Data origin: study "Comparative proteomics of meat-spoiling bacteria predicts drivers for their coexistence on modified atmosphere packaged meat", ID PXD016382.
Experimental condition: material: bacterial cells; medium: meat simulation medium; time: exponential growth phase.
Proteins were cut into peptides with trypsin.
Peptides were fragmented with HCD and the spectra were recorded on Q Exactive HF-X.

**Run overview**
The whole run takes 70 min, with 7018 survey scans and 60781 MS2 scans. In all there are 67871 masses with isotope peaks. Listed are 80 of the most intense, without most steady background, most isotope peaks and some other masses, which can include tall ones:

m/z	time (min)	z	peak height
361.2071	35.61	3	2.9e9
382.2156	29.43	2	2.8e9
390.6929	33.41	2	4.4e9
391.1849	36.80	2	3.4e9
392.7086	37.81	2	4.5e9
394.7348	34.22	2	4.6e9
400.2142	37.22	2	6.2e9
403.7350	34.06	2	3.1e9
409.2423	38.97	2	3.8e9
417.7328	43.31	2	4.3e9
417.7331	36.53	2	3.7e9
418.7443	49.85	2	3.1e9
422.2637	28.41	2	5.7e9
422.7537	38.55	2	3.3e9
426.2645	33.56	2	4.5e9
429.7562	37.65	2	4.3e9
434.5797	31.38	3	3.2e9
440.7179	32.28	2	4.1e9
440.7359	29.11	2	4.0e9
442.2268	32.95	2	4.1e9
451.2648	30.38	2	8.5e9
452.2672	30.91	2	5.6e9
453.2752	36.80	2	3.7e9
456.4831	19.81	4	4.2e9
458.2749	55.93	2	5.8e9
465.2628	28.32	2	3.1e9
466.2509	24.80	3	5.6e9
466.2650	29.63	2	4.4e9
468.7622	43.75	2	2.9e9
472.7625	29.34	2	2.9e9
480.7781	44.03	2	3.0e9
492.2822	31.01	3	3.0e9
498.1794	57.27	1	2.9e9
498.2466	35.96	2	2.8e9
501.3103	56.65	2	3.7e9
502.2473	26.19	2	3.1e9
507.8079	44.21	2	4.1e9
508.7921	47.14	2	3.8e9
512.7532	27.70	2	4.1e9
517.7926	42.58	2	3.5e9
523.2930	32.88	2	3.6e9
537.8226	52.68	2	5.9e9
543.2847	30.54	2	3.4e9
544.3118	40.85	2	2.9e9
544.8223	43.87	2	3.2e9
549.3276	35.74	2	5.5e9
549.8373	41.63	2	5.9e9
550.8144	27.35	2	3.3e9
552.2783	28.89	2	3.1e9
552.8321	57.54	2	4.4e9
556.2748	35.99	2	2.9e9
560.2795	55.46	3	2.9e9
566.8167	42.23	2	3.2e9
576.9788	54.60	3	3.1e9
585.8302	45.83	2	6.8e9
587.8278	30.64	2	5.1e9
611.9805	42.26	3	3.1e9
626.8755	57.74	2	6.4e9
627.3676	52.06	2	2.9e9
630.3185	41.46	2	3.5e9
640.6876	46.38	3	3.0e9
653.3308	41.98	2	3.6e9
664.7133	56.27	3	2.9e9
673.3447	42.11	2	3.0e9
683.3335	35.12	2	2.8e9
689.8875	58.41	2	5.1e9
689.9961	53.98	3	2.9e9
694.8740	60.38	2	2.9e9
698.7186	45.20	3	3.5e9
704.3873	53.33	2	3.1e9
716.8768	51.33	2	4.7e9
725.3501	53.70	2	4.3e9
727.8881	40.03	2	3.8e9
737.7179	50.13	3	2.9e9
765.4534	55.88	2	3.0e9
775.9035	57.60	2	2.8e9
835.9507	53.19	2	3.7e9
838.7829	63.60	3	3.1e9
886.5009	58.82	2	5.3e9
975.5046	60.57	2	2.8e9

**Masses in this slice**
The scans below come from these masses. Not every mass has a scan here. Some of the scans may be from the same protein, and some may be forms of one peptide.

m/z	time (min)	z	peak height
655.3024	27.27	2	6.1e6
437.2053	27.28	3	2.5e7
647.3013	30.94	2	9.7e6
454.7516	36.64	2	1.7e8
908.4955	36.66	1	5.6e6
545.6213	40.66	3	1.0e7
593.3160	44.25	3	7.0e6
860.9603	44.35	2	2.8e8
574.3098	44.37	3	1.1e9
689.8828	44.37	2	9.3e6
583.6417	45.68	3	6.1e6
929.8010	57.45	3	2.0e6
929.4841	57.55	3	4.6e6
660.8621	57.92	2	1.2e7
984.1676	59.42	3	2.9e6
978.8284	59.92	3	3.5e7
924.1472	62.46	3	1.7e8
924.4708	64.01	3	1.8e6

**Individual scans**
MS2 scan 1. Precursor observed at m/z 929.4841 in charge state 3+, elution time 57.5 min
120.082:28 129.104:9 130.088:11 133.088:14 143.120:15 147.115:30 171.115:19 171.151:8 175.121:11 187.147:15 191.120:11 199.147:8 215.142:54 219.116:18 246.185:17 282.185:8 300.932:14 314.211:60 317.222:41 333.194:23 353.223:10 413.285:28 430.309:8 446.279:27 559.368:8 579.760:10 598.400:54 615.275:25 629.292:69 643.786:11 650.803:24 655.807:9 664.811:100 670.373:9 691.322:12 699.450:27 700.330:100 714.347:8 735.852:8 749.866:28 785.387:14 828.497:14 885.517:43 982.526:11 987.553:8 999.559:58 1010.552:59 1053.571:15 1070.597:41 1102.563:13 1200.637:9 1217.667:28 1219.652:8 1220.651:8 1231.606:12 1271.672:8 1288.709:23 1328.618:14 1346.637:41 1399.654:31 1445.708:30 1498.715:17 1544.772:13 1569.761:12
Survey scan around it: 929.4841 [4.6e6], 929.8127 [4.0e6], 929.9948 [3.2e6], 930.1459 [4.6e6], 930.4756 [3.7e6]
Putative peptide: AVLEM[Oxidation]VHQSMDAAVAFANGETPAIAVK (confidence 45%); or AVLEMVHQSM[Oxidation]DAAVAFANGETPAIAVK (confidence 45%)
The peaks do not settle the modification site.
Assignments, taking the likeliest candidate: b12++ = 664.811, b13++ = 700.330, b11++ = 629.292, y10+ = 999.559, y6+ = 598.400, y9+ = 885.517, y3+ = 317.222, y11+ = 1070.597, b13+ = 1399.654, y1+ = 147.115, y4-NH3+ = 413.285, b14++ = 749.866, y12+ = 1217.667, Imm-F = 120.082, y7+ = 699.450, y13+ = 1288.709, b2+ = 171.115, AF internal = 219.116, b14+ = 1498.715, y2+ = 246.185, a2+ = 143.120, y11-NH3+ = 1053.571, y8+ = 828.497, b12+ = 1328.618, b15++ = 785.387, b13-H2O++ = 691.322, b15+ = 1569.761, AF-CO internal = 191.120, y10-NH3+ = 982.526, y1-NH3+ = 130.088, PAIA internal = 353.223, b12-H2O++ = 655.807, y1-H2O+ = 129.104, y12-NH3+ = 1200.637, y13-NH3+ = 1271.672, y4+ = 430.309, PAI internal = 282.185
Likely also present: TLVVVDEDNENAILSAR/2 at m/z 929.50, with y1+ = 175.121, b2+ = 215.142, b3+ = 314.211, y3+ = 333.194, y4+ = 446.279, y10+ = 1102.563, y11+ = 1231.606, y12+ = 1346.637, y13+ = 1445.708, y14+ = 1544.772

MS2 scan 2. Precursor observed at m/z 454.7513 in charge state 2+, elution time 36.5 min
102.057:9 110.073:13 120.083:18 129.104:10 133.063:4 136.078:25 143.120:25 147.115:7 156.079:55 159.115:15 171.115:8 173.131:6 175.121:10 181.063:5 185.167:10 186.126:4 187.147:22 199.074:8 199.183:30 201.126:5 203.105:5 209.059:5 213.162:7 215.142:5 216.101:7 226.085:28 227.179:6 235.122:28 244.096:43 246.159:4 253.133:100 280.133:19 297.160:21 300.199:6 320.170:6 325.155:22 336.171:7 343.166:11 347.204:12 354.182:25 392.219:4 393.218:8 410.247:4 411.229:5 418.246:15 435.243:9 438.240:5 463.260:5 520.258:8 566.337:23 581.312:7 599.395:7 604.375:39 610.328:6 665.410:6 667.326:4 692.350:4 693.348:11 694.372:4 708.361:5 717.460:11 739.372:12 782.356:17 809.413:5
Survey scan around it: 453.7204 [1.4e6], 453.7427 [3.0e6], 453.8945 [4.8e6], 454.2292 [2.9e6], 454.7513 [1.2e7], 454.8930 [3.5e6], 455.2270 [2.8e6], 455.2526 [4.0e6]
Putative peptide: ENVLVTPH (confidence 98%)
Assignments: y2+ = 253.133, y1+ = 156.079, b2+ = 244.096, b2-H2O+ = 226.085, y2-H2O+ = 235.122, y3+ = 354.182, y5+ = 566.337, b3-H2O+ = 325.155, Imm-H = 110.073, b3+ = 343.166, VL-CO internal = 185.167, a1+ = 102.057, y4-H2O+ = 435.243, a2+ = 216.101, y3-H2O+ = 336.171, VL internal = 213.162, y6+ = 665.410, VT-CO internal = 173.131, b4-H2O+ = 438.240, VT internal = 201.126

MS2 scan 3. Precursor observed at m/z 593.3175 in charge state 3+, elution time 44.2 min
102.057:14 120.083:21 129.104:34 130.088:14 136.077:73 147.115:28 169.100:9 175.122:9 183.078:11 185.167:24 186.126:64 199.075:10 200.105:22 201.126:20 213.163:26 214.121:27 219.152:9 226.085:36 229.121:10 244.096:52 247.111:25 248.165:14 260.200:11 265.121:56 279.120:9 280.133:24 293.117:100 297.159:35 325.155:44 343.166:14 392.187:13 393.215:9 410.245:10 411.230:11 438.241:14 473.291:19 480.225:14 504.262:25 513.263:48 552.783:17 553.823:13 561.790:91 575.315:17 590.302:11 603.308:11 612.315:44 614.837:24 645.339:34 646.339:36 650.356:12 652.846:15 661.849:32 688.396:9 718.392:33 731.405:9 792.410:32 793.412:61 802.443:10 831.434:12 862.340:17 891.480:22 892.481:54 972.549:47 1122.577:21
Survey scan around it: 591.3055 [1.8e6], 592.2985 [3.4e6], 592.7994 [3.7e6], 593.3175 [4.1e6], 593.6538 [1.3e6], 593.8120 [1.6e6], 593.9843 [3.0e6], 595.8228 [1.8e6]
Against scan 2, the neutral mass is about 869.44 Da heavier. Shared peaks include scan 2's b2+ and b3+. Moved by the same mass: that scan's y2+ to 1122.577 (y9+ here).
Putative peptide: ENVLVTPH[Carbamidomethyl]TAFYTTK (confidence 90%)
Assignments: y9++ = 561.790, Imm-Y = 136.077, b2+ = 244.096, y8++ = 513.263, y10++ = 612.315, b3-H2O+ = 325.155, b2-H2O+ = 226.085, y1-H2O+ = 129.104, y12++ = 718.392, y11++ = 661.849, y1+ = 147.115, y8-H2O++ = 504.262, Imm-F = 120.083, y9+ = 1122.577, y9-H2O++ = 552.783, y11-H2O++ = 652.846, b4-H2O+ = 438.241, b3+ = 343.166, y1-NH3+ = 130.088, y2+ = 248.165, a1+ = 102.057, y7+ = 831.434, y10-H2O++ = 603.308

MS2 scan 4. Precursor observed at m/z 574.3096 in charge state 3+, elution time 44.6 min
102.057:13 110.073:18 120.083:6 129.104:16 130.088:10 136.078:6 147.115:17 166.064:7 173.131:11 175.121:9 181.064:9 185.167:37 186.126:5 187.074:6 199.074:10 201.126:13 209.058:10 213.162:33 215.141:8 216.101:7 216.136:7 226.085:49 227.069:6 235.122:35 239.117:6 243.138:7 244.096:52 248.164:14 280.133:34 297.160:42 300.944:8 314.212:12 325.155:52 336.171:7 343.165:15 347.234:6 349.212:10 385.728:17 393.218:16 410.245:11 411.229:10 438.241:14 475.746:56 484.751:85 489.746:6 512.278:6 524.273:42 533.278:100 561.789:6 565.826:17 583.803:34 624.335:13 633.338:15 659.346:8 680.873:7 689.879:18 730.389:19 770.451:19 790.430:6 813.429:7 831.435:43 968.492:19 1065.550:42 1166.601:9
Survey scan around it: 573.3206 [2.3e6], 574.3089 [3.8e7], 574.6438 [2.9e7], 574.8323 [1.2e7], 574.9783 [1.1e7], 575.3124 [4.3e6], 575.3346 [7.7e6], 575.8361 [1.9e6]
Compared with scan 3, this peptide measures about 57.02 Da lighter. Recurring here: that scan's b2+, b3+, y1+, y2+ and y7+. Moved by the same mass, divided by the ion's charge: scan 3's y8++ to 484.751, y9+ to 1065.550, y9++ to 533.278, y10++ to 583.803, y11++ to 633.338.
Putative peptide: ENVLVTPHTAFYTTK (confidence 99%)
Assignments: y9++ = 533.278, y8++ = 484.751, y8-H2O++ = 475.746, b3-H2O+ = 325.155, b2+ = 244.096, b2-H2O+ = 226.085, y7+ = 831.435, y9+ = 1065.550, y9-H2O++ = 524.273, VL-CO internal = 185.167, PH internal = 235.122, y10++ = 583.803, VL internal = 213.162, y6+ = 730.389, y8+ = 968.492, Imm-H = 110.073, y12++ = 689.879, y1+ = 147.115, y1-H2O+ = 129.104, b3+ = 343.165, y11++ = 633.338, y2+ = 248.164, b4-H2O+ = 438.241, y11-H2O++ = 624.335, VT internal = 201.126, a1+ = 102.057, LVT internal = 314.212, VT-CO internal = 173.131, y1-NH3+ = 130.088, y3+ = 349.212, y10+ = 1166.601, y5+ = 659.346, y12-H2O++ = 680.873, TPH internal = 336.171, a2+ = 216.101, y7-H2O+ = 813.429, y4+ = 512.278, HT internal = 239.117, b2-NH3+ = 227.069, Imm-F = 120.083, Imm-Y = 136.078

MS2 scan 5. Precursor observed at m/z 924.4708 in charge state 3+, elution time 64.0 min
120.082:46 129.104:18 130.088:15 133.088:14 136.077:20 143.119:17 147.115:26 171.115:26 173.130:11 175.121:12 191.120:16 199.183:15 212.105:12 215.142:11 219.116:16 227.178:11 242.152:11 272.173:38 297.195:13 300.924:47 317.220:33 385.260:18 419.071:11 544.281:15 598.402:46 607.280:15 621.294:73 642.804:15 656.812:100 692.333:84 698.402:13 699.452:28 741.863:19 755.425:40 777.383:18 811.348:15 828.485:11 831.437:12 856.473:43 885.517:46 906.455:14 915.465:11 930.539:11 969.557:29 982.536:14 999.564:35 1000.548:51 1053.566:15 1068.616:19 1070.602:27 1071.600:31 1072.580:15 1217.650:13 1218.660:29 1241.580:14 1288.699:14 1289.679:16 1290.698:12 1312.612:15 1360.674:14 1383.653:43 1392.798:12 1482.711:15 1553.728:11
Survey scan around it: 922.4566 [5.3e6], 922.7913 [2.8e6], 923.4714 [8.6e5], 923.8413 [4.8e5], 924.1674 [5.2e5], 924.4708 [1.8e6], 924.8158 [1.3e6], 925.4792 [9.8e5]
Putative peptide: AVLEMVHQSMDAAVAFANGETPAIAVK selected as M+1 (confidence 45%); or AVLEMVHQSMDAAVAFAN[Deamidated]GETPAIAVK (confidence 15%); or anything else (confidence 40%)
Deamidation and a 13C precursor both add about 1 Da.
Assignments, taking the likeliest candidate: b12++ = 656.812, b13++ = 692.333, b11++ = 621.294, Imm-F = 120.082, y6+ = 598.402, y9+ = 885.517, b13+ = 1383.653, y10+ = 999.564, y3+ = 317.220, y11+ isotope = 1071.600, y12+ isotope = 1218.660, y7+ = 699.452, y11+ = 1070.602, y1+ = 147.115, b2+ = 171.115, b14++ = 741.863, b15++ = 777.383, y1-H2O+ = 129.104, a2+ = 143.119, AF internal = 219.116, AF-CO internal = 191.120, b5+ = 544.281, b12+ = 1312.612, b14+ = 1482.711, y1-NH3+ = 130.088, y11-NH3+ = 1053.566, y10-NH3+ = 982.536, b11+ = 1241.580, y13+ = 1288.699, y12+ = 1217.650, y8+ = 828.485, AAV internal = 242.152

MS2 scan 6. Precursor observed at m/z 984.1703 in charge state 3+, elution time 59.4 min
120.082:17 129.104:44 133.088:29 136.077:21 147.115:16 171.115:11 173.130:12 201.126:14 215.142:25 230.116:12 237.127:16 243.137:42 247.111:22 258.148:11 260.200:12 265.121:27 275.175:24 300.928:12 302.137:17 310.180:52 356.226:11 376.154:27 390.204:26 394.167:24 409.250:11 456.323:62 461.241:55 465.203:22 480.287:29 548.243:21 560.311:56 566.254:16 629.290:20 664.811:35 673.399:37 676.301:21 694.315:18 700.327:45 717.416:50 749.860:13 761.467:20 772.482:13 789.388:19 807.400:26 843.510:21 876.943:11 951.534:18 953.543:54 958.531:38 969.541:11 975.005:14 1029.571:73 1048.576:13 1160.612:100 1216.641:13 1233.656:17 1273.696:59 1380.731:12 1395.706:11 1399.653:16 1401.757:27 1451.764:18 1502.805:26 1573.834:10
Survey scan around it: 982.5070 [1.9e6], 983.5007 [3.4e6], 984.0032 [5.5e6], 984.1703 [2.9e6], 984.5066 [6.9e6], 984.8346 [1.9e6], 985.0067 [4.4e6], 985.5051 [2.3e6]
Putative peptide: AVLEM[Oxidation]VHQSMDAAVAFANGETPAIAVKY selected as M+1 (confidence 45%); or AVLEMVHQSM[Oxidation]DAAVAFANGETPAIAVKY selected as M+1 (confidence 40%)
The peaks do not settle the modification site.
Assignments, taking the likeliest candidate: y2+ = 310.180, b13++ = 700.327, b12++ = 664.811, y4+ = 480.287, Imm-Y = 136.077, y7+ = 761.467, b11++ = 629.290, y14+ = 1451.764, y12+ = 1233.656, Imm-F = 120.082, b13+ = 1399.653, b14++ = 749.860, y10+ = 1048.576, y12-NH3+ = 1216.641, y13+ = 1380.731, y3+ = 409.250, b2+ = 171.115

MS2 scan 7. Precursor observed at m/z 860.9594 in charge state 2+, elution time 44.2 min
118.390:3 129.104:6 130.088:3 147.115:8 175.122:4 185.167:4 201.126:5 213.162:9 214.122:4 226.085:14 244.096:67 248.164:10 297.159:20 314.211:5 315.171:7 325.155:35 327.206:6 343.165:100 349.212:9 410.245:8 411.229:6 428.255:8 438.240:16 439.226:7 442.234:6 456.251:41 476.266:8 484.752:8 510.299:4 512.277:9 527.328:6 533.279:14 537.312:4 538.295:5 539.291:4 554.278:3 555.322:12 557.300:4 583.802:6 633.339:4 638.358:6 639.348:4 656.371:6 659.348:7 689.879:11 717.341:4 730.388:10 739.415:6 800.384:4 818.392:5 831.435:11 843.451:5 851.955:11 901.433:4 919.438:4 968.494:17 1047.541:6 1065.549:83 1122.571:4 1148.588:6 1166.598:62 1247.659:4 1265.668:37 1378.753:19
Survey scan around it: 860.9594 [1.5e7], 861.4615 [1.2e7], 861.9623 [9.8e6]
The same neutral mass as scan 4, in a different charge state and at about the same time. Shared peaks include that scan's y8+, y8++, y9+, y9++, y10+, y10++, y11++ and y12++.
Putative peptide: ENVLVTPHTAFYTTK (confidence 99%)
Assignments: b3+ = 343.165, y9+ = 1065.549, b2+ = 244.096, y10+ = 1166.598, b4+ = 456.251, y11+ = 1265.668, b3-H2O+ = 325.155, y12+ = 1378.753, y8+ = 968.494, b4-H2O+ = 438.240, b2-H2O+ = 226.085, y9++ = 533.279, b5+ = 555.322, y7+ = 831.435, y12++ = 689.879, prec-H2O++ = 851.955, y6+ = 730.388, y2+ = 248.164, VL internal = 213.162, y3+ = 349.212, y4+ = 512.277, a4+ = 428.255, y1+ = 147.115, y8++ = 484.752, y5+ = 659.348, b4-NH3+ = 439.226, a3+ = 315.171, b6-H2O+ = 638.358, y10++ = 583.802, b6+ = 656.371, NVL internal = 327.206, y9-H2O+ = 1047.541, a5+ = 527.328, y10-H2O+ = 1148.588, y13++ = 739.415, y1-H2O+ = 129.104, b5-NH3+ = 538.295, VT internal = 201.126, LVT internal = 314.211, NV internal = 214.122, b5-H2O+ = 537.312, b6-NH3+ = 639.348, y11-H2O+ = 1247.659, PHTAFY internal = 717.341, VL-CO internal = 185.167, y11++ = 633.339, PHTAF internal = 554.278, y1-NH3+ = 130.088

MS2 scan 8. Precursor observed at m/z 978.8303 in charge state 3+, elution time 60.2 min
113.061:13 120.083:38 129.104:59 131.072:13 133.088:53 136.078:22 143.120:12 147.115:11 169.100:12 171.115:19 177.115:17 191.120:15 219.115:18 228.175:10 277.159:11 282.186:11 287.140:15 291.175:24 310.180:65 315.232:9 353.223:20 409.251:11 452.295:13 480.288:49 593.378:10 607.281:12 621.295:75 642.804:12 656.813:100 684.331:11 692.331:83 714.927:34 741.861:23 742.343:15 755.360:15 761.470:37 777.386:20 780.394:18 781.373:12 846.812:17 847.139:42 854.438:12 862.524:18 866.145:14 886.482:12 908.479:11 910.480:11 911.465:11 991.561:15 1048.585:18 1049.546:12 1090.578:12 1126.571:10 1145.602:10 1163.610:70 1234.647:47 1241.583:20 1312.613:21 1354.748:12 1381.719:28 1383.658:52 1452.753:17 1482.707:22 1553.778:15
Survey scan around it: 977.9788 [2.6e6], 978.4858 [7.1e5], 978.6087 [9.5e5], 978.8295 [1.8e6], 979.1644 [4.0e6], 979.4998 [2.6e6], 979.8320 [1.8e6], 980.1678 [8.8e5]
Putative peptide: AVLEMVHQSMDAAVAFAN[Deamidated]GETPAIAVKY (confidence 99%)
Assignments: b12++ = 656.813, b13++ = 692.331, b11++ = 621.295, y11+ = 1163.610, y2+ = 310.180, b13+ = 1383.658, y4+ = 480.288, y12+ = 1234.647, Imm-F = 120.083, y7+ = 761.470, y13+ = 1381.719, b14++ = 741.861, Imm-Y = 136.078, b12+ = 1312.613, PAIA internal = 353.223, b15++ = 777.386, b11+ = 1241.583, b2+ = 171.115, AF internal = 219.115, y10+ = 1048.585, y14+ = 1452.753, b15+ = 1553.778, y9+ = 991.561, AF-CO internal = 191.120, PAIAV internal = 452.295, PA internal = 169.100, a2+ = 143.120, y3+ = 409.251, b8+ = 908.479, PAI internal = 282.186, y11-H2O+ = 1145.602, y5+ = 593.378, VK internal = 228.175

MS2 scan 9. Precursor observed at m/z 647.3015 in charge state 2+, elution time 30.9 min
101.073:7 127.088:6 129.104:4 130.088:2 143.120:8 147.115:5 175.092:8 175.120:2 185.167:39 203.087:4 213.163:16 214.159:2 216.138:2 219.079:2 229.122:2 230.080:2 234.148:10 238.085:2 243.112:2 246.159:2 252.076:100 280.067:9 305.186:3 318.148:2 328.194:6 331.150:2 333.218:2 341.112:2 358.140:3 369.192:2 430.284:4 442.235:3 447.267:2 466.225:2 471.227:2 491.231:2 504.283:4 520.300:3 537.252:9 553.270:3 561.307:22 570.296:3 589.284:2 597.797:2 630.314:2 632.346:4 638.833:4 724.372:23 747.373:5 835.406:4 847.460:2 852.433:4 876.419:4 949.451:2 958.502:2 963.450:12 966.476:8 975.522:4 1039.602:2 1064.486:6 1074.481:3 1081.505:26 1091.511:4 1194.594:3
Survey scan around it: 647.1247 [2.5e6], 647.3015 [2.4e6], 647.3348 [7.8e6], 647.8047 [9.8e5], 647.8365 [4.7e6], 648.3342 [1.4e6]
Putative peptide: AMQSEDSDALAR (confidence 90%)
Assignments: y9+ = 963.450, y10-H2O++ = 537.252, a2+ = 175.092, Imm-Q = 101.073, y7+ = 747.373, y6+ = 632.346, y8+ = 876.419, y10+ = 1091.511, b2+ = 203.087, y4+ = 430.284, y10-NH3+ = 1074.481, y2+ = 246.159, b3+ = 331.150, y1+ = 175.120
Likely also present: VLDNQYGGNVSK/2 at m/z 647.34, with y1+ = 147.115, b2+ = 213.163, y2+ = 234.148, b3+ = 328.194, y3+ = 333.218, b4+ = 442.235, y5+ = 504.283, y6+ = 561.307, b5+ = 570.296, y7+ = 724.372, y8+ = 852.433, y9+ = 966.476, y10+ = 1081.505, y11+ = 1194.594

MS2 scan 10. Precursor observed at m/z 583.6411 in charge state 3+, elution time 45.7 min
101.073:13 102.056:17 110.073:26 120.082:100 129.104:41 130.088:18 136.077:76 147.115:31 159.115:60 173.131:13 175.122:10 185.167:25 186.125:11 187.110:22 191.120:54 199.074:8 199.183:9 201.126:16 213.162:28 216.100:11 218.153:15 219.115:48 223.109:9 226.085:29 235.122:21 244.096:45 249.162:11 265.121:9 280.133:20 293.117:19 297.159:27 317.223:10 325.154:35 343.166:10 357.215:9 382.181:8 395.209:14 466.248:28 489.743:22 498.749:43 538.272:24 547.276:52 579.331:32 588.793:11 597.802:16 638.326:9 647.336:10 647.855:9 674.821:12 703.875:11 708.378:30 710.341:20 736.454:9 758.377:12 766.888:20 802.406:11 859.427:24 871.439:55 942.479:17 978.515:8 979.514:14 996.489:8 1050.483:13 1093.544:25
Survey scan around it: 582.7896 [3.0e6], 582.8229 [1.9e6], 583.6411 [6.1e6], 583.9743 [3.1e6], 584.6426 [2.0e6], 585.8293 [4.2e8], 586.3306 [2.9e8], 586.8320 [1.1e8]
Putative peptide: ENVLVTPHTAFYTT[Formyl]K (confidence 45%); or ENVLVTPHTAFYT[Formyl]TK (confidence 40%); or anything else (confidence 15%)
The peaks do not settle the modification site.
Assignments, taking the likeliest candidate: Imm-F = 120.082, Imm-Y = 136.077, AF-CO internal = 191.120, y9++ = 547.276, AF internal = 219.115, b2+ = 244.096, y8++ = 498.749, y1-H2O+ = 129.104, b3-H2O+ = 325.154, y1+ = 147.115, b2-H2O+ = 226.085, VL internal = 213.162, Imm-H = 110.073, VL-CO internal = 185.167, y9+ = 1093.544, y9-H2O++ = 538.272, y7+ = 859.427, y8-H2O++ = 489.743, PH internal = 235.122, y1-NH3+ = 130.088, a1+ = 102.056, VT internal = 201.126, y10++ = 597.802, VT-CO internal = 173.131, y6+ = 758.377, a2+ = 216.100, y12++ = 703.875, y10-H2O++ = 588.793, b3+ = 343.166, y11++ = 647.336, YT internal = 265.121, y11-H2O++ = 638.326, y8+ = 996.489, AFY internal = 382.181

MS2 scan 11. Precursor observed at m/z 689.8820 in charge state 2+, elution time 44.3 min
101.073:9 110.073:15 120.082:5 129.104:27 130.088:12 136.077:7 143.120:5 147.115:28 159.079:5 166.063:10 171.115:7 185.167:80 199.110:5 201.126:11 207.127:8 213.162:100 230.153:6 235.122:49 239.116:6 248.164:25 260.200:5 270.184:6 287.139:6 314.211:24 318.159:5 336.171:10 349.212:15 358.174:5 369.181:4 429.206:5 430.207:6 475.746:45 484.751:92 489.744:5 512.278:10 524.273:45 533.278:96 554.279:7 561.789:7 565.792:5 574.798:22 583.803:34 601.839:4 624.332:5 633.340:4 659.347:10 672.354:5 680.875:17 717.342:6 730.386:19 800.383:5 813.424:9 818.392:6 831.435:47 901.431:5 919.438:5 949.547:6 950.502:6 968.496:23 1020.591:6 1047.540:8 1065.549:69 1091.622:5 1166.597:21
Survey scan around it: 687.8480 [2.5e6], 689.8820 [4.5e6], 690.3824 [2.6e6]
Compared with scan 7, this peptide measures about 342.15 Da lighter. Shared peaks include scan 7's y7+, y8+, y8++, y9+, y9++, y10+, y10++ and y11++. Moved by the same mass: that scan's b5+ to 213.162 (b2+ here), b6+ to 314.211 (b3+ here).
Putative peptide: LVTPHTAFYTTK (confidence 99%)
Assignments: b2+ = 213.162, y9++ = 533.278, y8++ = 484.751, a2+ = 185.167, y9+ = 1065.549, PH internal = 235.122, y7+ = 831.435, y9-H2O++ = 524.273, y8-H2O++ = 475.746, y10++ = 583.803, y1+ = 147.115, y1-H2O+ = 129.104, y2+ = 248.164, b3+ = 314.211, y8+ = 968.496, y10-H2O++ = 574.798, y10+ = 1166.597, y6+ = 730.386, prec-H2O++ = 680.875, Imm-H = 110.073, y3+ = 349.212, y1-NH3+ = 130.088, VT internal = 201.126, y5+ = 659.347, y4+ = 512.278, TPH internal = 336.171, y7-H2O+ = 813.424, PH-CO internal = 207.127, y9-H2O+ = 1047.540, PHTAF internal = 554.279, Imm-Y = 136.077, TP-CO internal = 171.115, HT internal = 239.116, PHTAFY internal = 717.342, y2-H2O+ = 230.153, TPH-H2O internal = 318.159, y11-H2O++ = 624.332, TP internal = 199.110, Imm-F = 120.082, y11++ = 633.340

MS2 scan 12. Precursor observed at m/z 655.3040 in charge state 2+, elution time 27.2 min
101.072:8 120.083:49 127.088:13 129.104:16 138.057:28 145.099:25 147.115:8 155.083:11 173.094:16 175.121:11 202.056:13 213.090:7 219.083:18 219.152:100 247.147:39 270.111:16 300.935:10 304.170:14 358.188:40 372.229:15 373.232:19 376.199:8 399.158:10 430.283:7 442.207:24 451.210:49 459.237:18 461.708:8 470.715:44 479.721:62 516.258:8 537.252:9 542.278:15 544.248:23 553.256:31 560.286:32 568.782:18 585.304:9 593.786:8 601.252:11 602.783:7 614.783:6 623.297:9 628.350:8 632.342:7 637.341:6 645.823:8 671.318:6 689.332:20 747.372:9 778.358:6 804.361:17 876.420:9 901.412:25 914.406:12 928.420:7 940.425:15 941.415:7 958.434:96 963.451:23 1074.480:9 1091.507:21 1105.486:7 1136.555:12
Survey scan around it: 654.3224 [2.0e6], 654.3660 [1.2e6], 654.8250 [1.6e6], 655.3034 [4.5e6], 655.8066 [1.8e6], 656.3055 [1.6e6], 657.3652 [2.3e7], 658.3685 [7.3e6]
Relative to scan 9, the neutral mass is about 16.00 Da heavier. Recurring here: scan 9's y1+, y4+, y6+, y7+, y8+, y9+ and y10+.
Putative peptide: AM[Oxidation]QSEDSDALAR (confidence 85%); or anything else (confidence 15%)
Assignments: y9+ = 963.451, y10+ = 1091.507, b2+ = 219.083, y1+ = 175.121, b2-CH4SO+ = 155.083, y10-H2O++ = 537.252, y10-NH3+ = 1074.480, y8+ = 876.420, y7+ = 747.372, prec-CH4SO++ = 623.297, Imm-Q = 101.072, y6+ = 632.342, y4+ = 430.283

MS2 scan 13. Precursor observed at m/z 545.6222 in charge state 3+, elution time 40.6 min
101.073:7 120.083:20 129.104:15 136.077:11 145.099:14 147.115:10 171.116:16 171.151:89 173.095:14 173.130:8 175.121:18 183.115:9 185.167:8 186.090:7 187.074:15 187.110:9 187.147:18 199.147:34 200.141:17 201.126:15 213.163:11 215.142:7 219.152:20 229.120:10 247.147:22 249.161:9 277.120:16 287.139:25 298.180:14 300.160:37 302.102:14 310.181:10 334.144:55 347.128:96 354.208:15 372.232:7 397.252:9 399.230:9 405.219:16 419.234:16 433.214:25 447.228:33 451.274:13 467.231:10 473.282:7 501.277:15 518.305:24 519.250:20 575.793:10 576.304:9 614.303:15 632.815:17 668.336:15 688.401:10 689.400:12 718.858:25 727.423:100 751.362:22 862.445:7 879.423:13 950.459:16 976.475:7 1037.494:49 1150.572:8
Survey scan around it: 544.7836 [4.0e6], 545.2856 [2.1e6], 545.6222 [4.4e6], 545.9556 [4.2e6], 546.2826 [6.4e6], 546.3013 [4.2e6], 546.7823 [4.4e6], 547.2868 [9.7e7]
Putative peptide: VVTANISAQHFYER (confidence 99%)
Assignments: a2+ = 171.151, y8+ = 1037.494, b2+ = 199.147, y2-NH3+ = 287.139, y12++ = 718.858, y5+ = 751.362, Imm-F = 120.083, y8++ = 519.250, y1+ = 175.121, y10++ = 632.815, y7+ = 950.459, y4+ = 614.303, y11++ = 668.336, y6+ = 879.423, Imm-Y = 136.077, y3+ = 467.231, y9++ = 575.793, b11-NH3++ = 576.304, y9+ = 1150.572, Imm-Q = 101.073

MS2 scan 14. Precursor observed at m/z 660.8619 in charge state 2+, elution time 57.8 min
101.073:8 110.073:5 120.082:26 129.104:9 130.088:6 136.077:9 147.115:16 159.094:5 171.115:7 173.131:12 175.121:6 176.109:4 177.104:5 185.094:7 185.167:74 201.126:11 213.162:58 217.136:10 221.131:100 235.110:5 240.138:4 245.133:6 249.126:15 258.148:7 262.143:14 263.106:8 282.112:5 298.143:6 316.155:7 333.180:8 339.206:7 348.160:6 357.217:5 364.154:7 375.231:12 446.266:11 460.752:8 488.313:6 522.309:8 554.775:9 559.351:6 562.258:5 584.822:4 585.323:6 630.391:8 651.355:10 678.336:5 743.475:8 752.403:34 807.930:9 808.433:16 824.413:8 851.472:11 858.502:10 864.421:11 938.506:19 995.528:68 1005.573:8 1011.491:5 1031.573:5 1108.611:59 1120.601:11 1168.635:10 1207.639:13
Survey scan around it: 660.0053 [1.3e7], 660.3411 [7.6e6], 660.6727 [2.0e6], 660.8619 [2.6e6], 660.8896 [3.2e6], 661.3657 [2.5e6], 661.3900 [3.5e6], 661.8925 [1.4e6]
Putative peptide: LSDFDLAILGEK (confidence 99%)
Assignments: Imm-F = 120.082, y1+ = 147.115, y11+ = 1207.639, a2+ = 173.131, y4+ = 446.266, y10+ = 1120.601, b2+ = 201.126, y8+ = 858.502, y1-H2O+ = 129.104, y6+ = 630.391, y7+ = 743.475, y3+ = 333.180, y9+ = 1005.573, y2-H2O+ = 258.148, b3+ = 316.155, y5+ = 559.351, y1-NH3+ = 130.088, b3-H2O+ = 298.143
Likely also present: LVIGSVTEFVTR/2 at m/z 660.89, with y1+ = 175.121, b2+ = 213.162, y4+ = 522.309, y5+ = 651.355, y6+ = 752.403, y7+ = 851.472, y8+ = 938.506, y9+ = 995.528, y10+ = 1108.611

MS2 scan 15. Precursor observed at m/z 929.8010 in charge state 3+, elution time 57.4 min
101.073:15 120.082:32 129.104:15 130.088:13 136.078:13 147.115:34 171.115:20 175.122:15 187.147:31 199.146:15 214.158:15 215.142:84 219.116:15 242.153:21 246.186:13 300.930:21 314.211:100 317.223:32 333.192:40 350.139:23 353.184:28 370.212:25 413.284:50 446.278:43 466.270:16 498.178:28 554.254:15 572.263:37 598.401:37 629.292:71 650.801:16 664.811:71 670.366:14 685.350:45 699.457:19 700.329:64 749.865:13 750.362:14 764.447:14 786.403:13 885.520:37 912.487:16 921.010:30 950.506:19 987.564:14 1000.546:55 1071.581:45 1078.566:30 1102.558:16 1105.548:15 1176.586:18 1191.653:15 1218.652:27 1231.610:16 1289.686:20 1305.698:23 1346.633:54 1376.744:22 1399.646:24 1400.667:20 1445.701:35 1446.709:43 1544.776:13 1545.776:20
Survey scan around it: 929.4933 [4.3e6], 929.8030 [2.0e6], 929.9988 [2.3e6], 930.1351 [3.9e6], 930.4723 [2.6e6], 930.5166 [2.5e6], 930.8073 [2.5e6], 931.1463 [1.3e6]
Putative peptide: AVLEM[Oxidation]VHQSMDAAVAFAN[Deamidated]GETPAIAVK (confidence 50%); or AVLEMVHQSM[Oxidation]DAAVAFAN[Deamidated]GETPAIAVK (confidence 45%)
The peaks do not settle the modification site.
Assignments, taking the likeliest candidate: b12++ = 664.811, b11++ = 629.292, b13++ = 700.329, y10+ = 1000.546, y4-NH3+ = 413.284, y11+ = 1071.581, y6+ = 598.401, y9+ = 885.520, y1+ = 147.115, y3+ = 317.223, Imm-F = 120.082, y12+ = 1218.652, b13+ = 1399.646, AAV internal = 242.153, b2+ = 171.115, y13+ = 1289.686, y1-H2O+ = 129.104, Imm-Q = 101.073, b14++ isotope = 750.362, b14++ = 749.865, y1-NH3+ = 130.088, y2+ = 246.186

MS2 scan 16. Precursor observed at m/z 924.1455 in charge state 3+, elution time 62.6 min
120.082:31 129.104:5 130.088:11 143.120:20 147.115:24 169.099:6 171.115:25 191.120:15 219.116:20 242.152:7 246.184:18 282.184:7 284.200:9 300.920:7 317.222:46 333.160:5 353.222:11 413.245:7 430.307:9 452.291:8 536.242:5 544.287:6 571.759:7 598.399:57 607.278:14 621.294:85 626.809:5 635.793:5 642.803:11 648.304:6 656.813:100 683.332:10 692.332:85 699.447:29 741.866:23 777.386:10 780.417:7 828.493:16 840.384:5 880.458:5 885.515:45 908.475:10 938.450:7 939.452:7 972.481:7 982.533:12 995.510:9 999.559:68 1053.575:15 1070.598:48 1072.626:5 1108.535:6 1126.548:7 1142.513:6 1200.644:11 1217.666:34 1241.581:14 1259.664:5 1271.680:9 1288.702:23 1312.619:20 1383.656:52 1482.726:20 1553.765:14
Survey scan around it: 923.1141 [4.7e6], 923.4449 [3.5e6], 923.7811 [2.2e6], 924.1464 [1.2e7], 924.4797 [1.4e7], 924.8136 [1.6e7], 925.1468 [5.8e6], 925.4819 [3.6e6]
Relative to scan 8, this peptide measures about 164.05 Da lighter. Recurring here: scan 8's b11++, b12+, b12++, b13+, b13++, b14++, b15+ and b15++. Shifted by that mass: scan 8's y11+ to 999.559 (y10+ here), y12+ to 1070.598 (y11+ here), y13+ to 1217.666 (y12+ here), y14+ to 1288.702 (y13+ here).
Putative peptide: AVLEMVHQSMDAAVAFANGETPAIAVK (confidence 99%)
Assignments: b12++ = 656.813, b13++ = 692.332, b11++ = 621.294, y10+ = 999.559, y6+ = 598.399, b13+ = 1383.656, y11+ = 1070.598, y3+ = 317.222, y9+ = 885.515, y12+ = 1217.666, Imm-F = 120.082, y7+ = 699.447, b2+ = 171.115, y1+ = 147.115, y13+ = 1288.702, b14++ = 741.866, a2+ = 143.120, b12+ = 1312.619, AF internal = 219.116, b14+ = 1482.726, y2+ = 246.184, y8+ = 828.493, y11-NH3+ = 1053.575, AF-CO internal = 191.120, b15+ = 1553.765, b11+ = 1241.581, y10-NH3+ = 982.533, y1-NH3+ = 130.088, y12-NH3+ = 1200.644, PAIA internal = 353.222, b8+ = 908.475, b13-H2O++ = 683.332, b15++ = 777.386, y4+ = 430.307, b9+ = 995.510, b3+ = 284.200, y13-NH3+ = 1271.680, PAIAV internal = 452.291, PAI internal = 282.184, b10+ = 1126.548, b4+ = 413.245, b7+ = 780.417, AAV internal = 242.152, PA internal = 169.099, b12-NH3++ = 648.304, b5+ = 544.287, b10-H2O+ = 1108.535, y1-H2O+ = 129.104, FAN internal = 333.160

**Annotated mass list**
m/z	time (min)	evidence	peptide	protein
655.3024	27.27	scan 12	AM[Oxidation]QSEDSDALAR	GNAT family N-acetyltransferase (A0AB35FYQ5)
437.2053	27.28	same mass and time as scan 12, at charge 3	AM[Oxidation]QSEDSDALAR	GNAT family N-acetyltransferase (A0AB35FYQ5)
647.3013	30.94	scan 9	AMQSEDSDALAR	GNAT family N-acetyltransferase (A0AB35FYQ5)
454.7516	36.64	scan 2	ENVLVTPH	D-2-hydroxyacid dehydrogenase (A0AB35FX83)
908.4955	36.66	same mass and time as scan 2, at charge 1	ENVLVTPH	D-2-hydroxyacid dehydrogenase (A0AB35FX83)
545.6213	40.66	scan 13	VVTANISAQHFYER	a variant or close relative of GNAT family N-acetyltransferase (A0AB35FYQ5)
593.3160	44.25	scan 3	ENVLVTPH[Carbamidomethyl]TAFYTTK	D-2-hydroxyacid dehydrogenase (A0AB35FX83)
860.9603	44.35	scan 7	ENVLVTPHTAFYTTK	D-2-hydroxyacid dehydrogenase (A0AB35FX83)
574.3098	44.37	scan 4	ENVLVTPHTAFYTTK	D-2-hydroxyacid dehydrogenase (A0AB35FX83)
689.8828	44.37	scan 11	LVTPHTAFYTTK	D-2-hydroxyacid dehydrogenase (A0AB35FX83)
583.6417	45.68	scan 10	ENVLVTPHTAFYTT[Formyl]K (site uncertain)	D-2-hydroxyacid dehydrogenase (A0AB35FX83)
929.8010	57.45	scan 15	AVLEM[Oxidation]VHQSMDAAVAFAN[Deamidated]GETPAIAVK (site uncertain)	D-2-hydroxyacid dehydrogenase (A0AB35FX83)
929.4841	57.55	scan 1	AVLEM[Oxidation]VHQSMDAAVAFANGETPAIAVK (site uncertain)	D-2-hydroxyacid dehydrogenase (A0AB35FX83)
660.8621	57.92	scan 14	LSDFDLAILGEK	GNAT family N-acetyltransferase (A0AB35FYQ5)
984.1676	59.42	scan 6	AVLEM[Oxidation]VHQSMDAAVAFANGETPAIAVKY selected as M+1 (site uncertain)	D-2-hydroxyacid dehydrogenase (A0AB35FX83)
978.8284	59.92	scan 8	AVLEMVHQSMDAAVAFAN[Deamidated]GETPAIAVKY	D-2-hydroxyacid dehydrogenase (A0AB35FX83)
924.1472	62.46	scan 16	AVLEMVHQSMDAAVAFANGETPAIAVK	D-2-hydroxyacid dehydrogenase (A0AB35FX83)
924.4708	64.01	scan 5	AVLEMVHQSMDAAVAFANGETPAIAVK selected as M+1 (only a guess)	D-2-hydroxyacid dehydrogenase (A0AB35FX83), if the peptide is right

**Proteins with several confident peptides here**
- Scans 1, 2, 3, 4, 6, 7, 8, 10, 11, 15 and 16: 5 peptides of D-2-hydroxyacid dehydrogenase (KII88_01700, A0AB35FX83). These scans cover residues 289-331 of its 331 residues. Scan 5 may belong here too.
- Scans 9, 12, 13 and 14: 3 peptides of GNAT family N-acetyltransferase (KII88_03995, A0AB35FYQ5) or of its close relatives.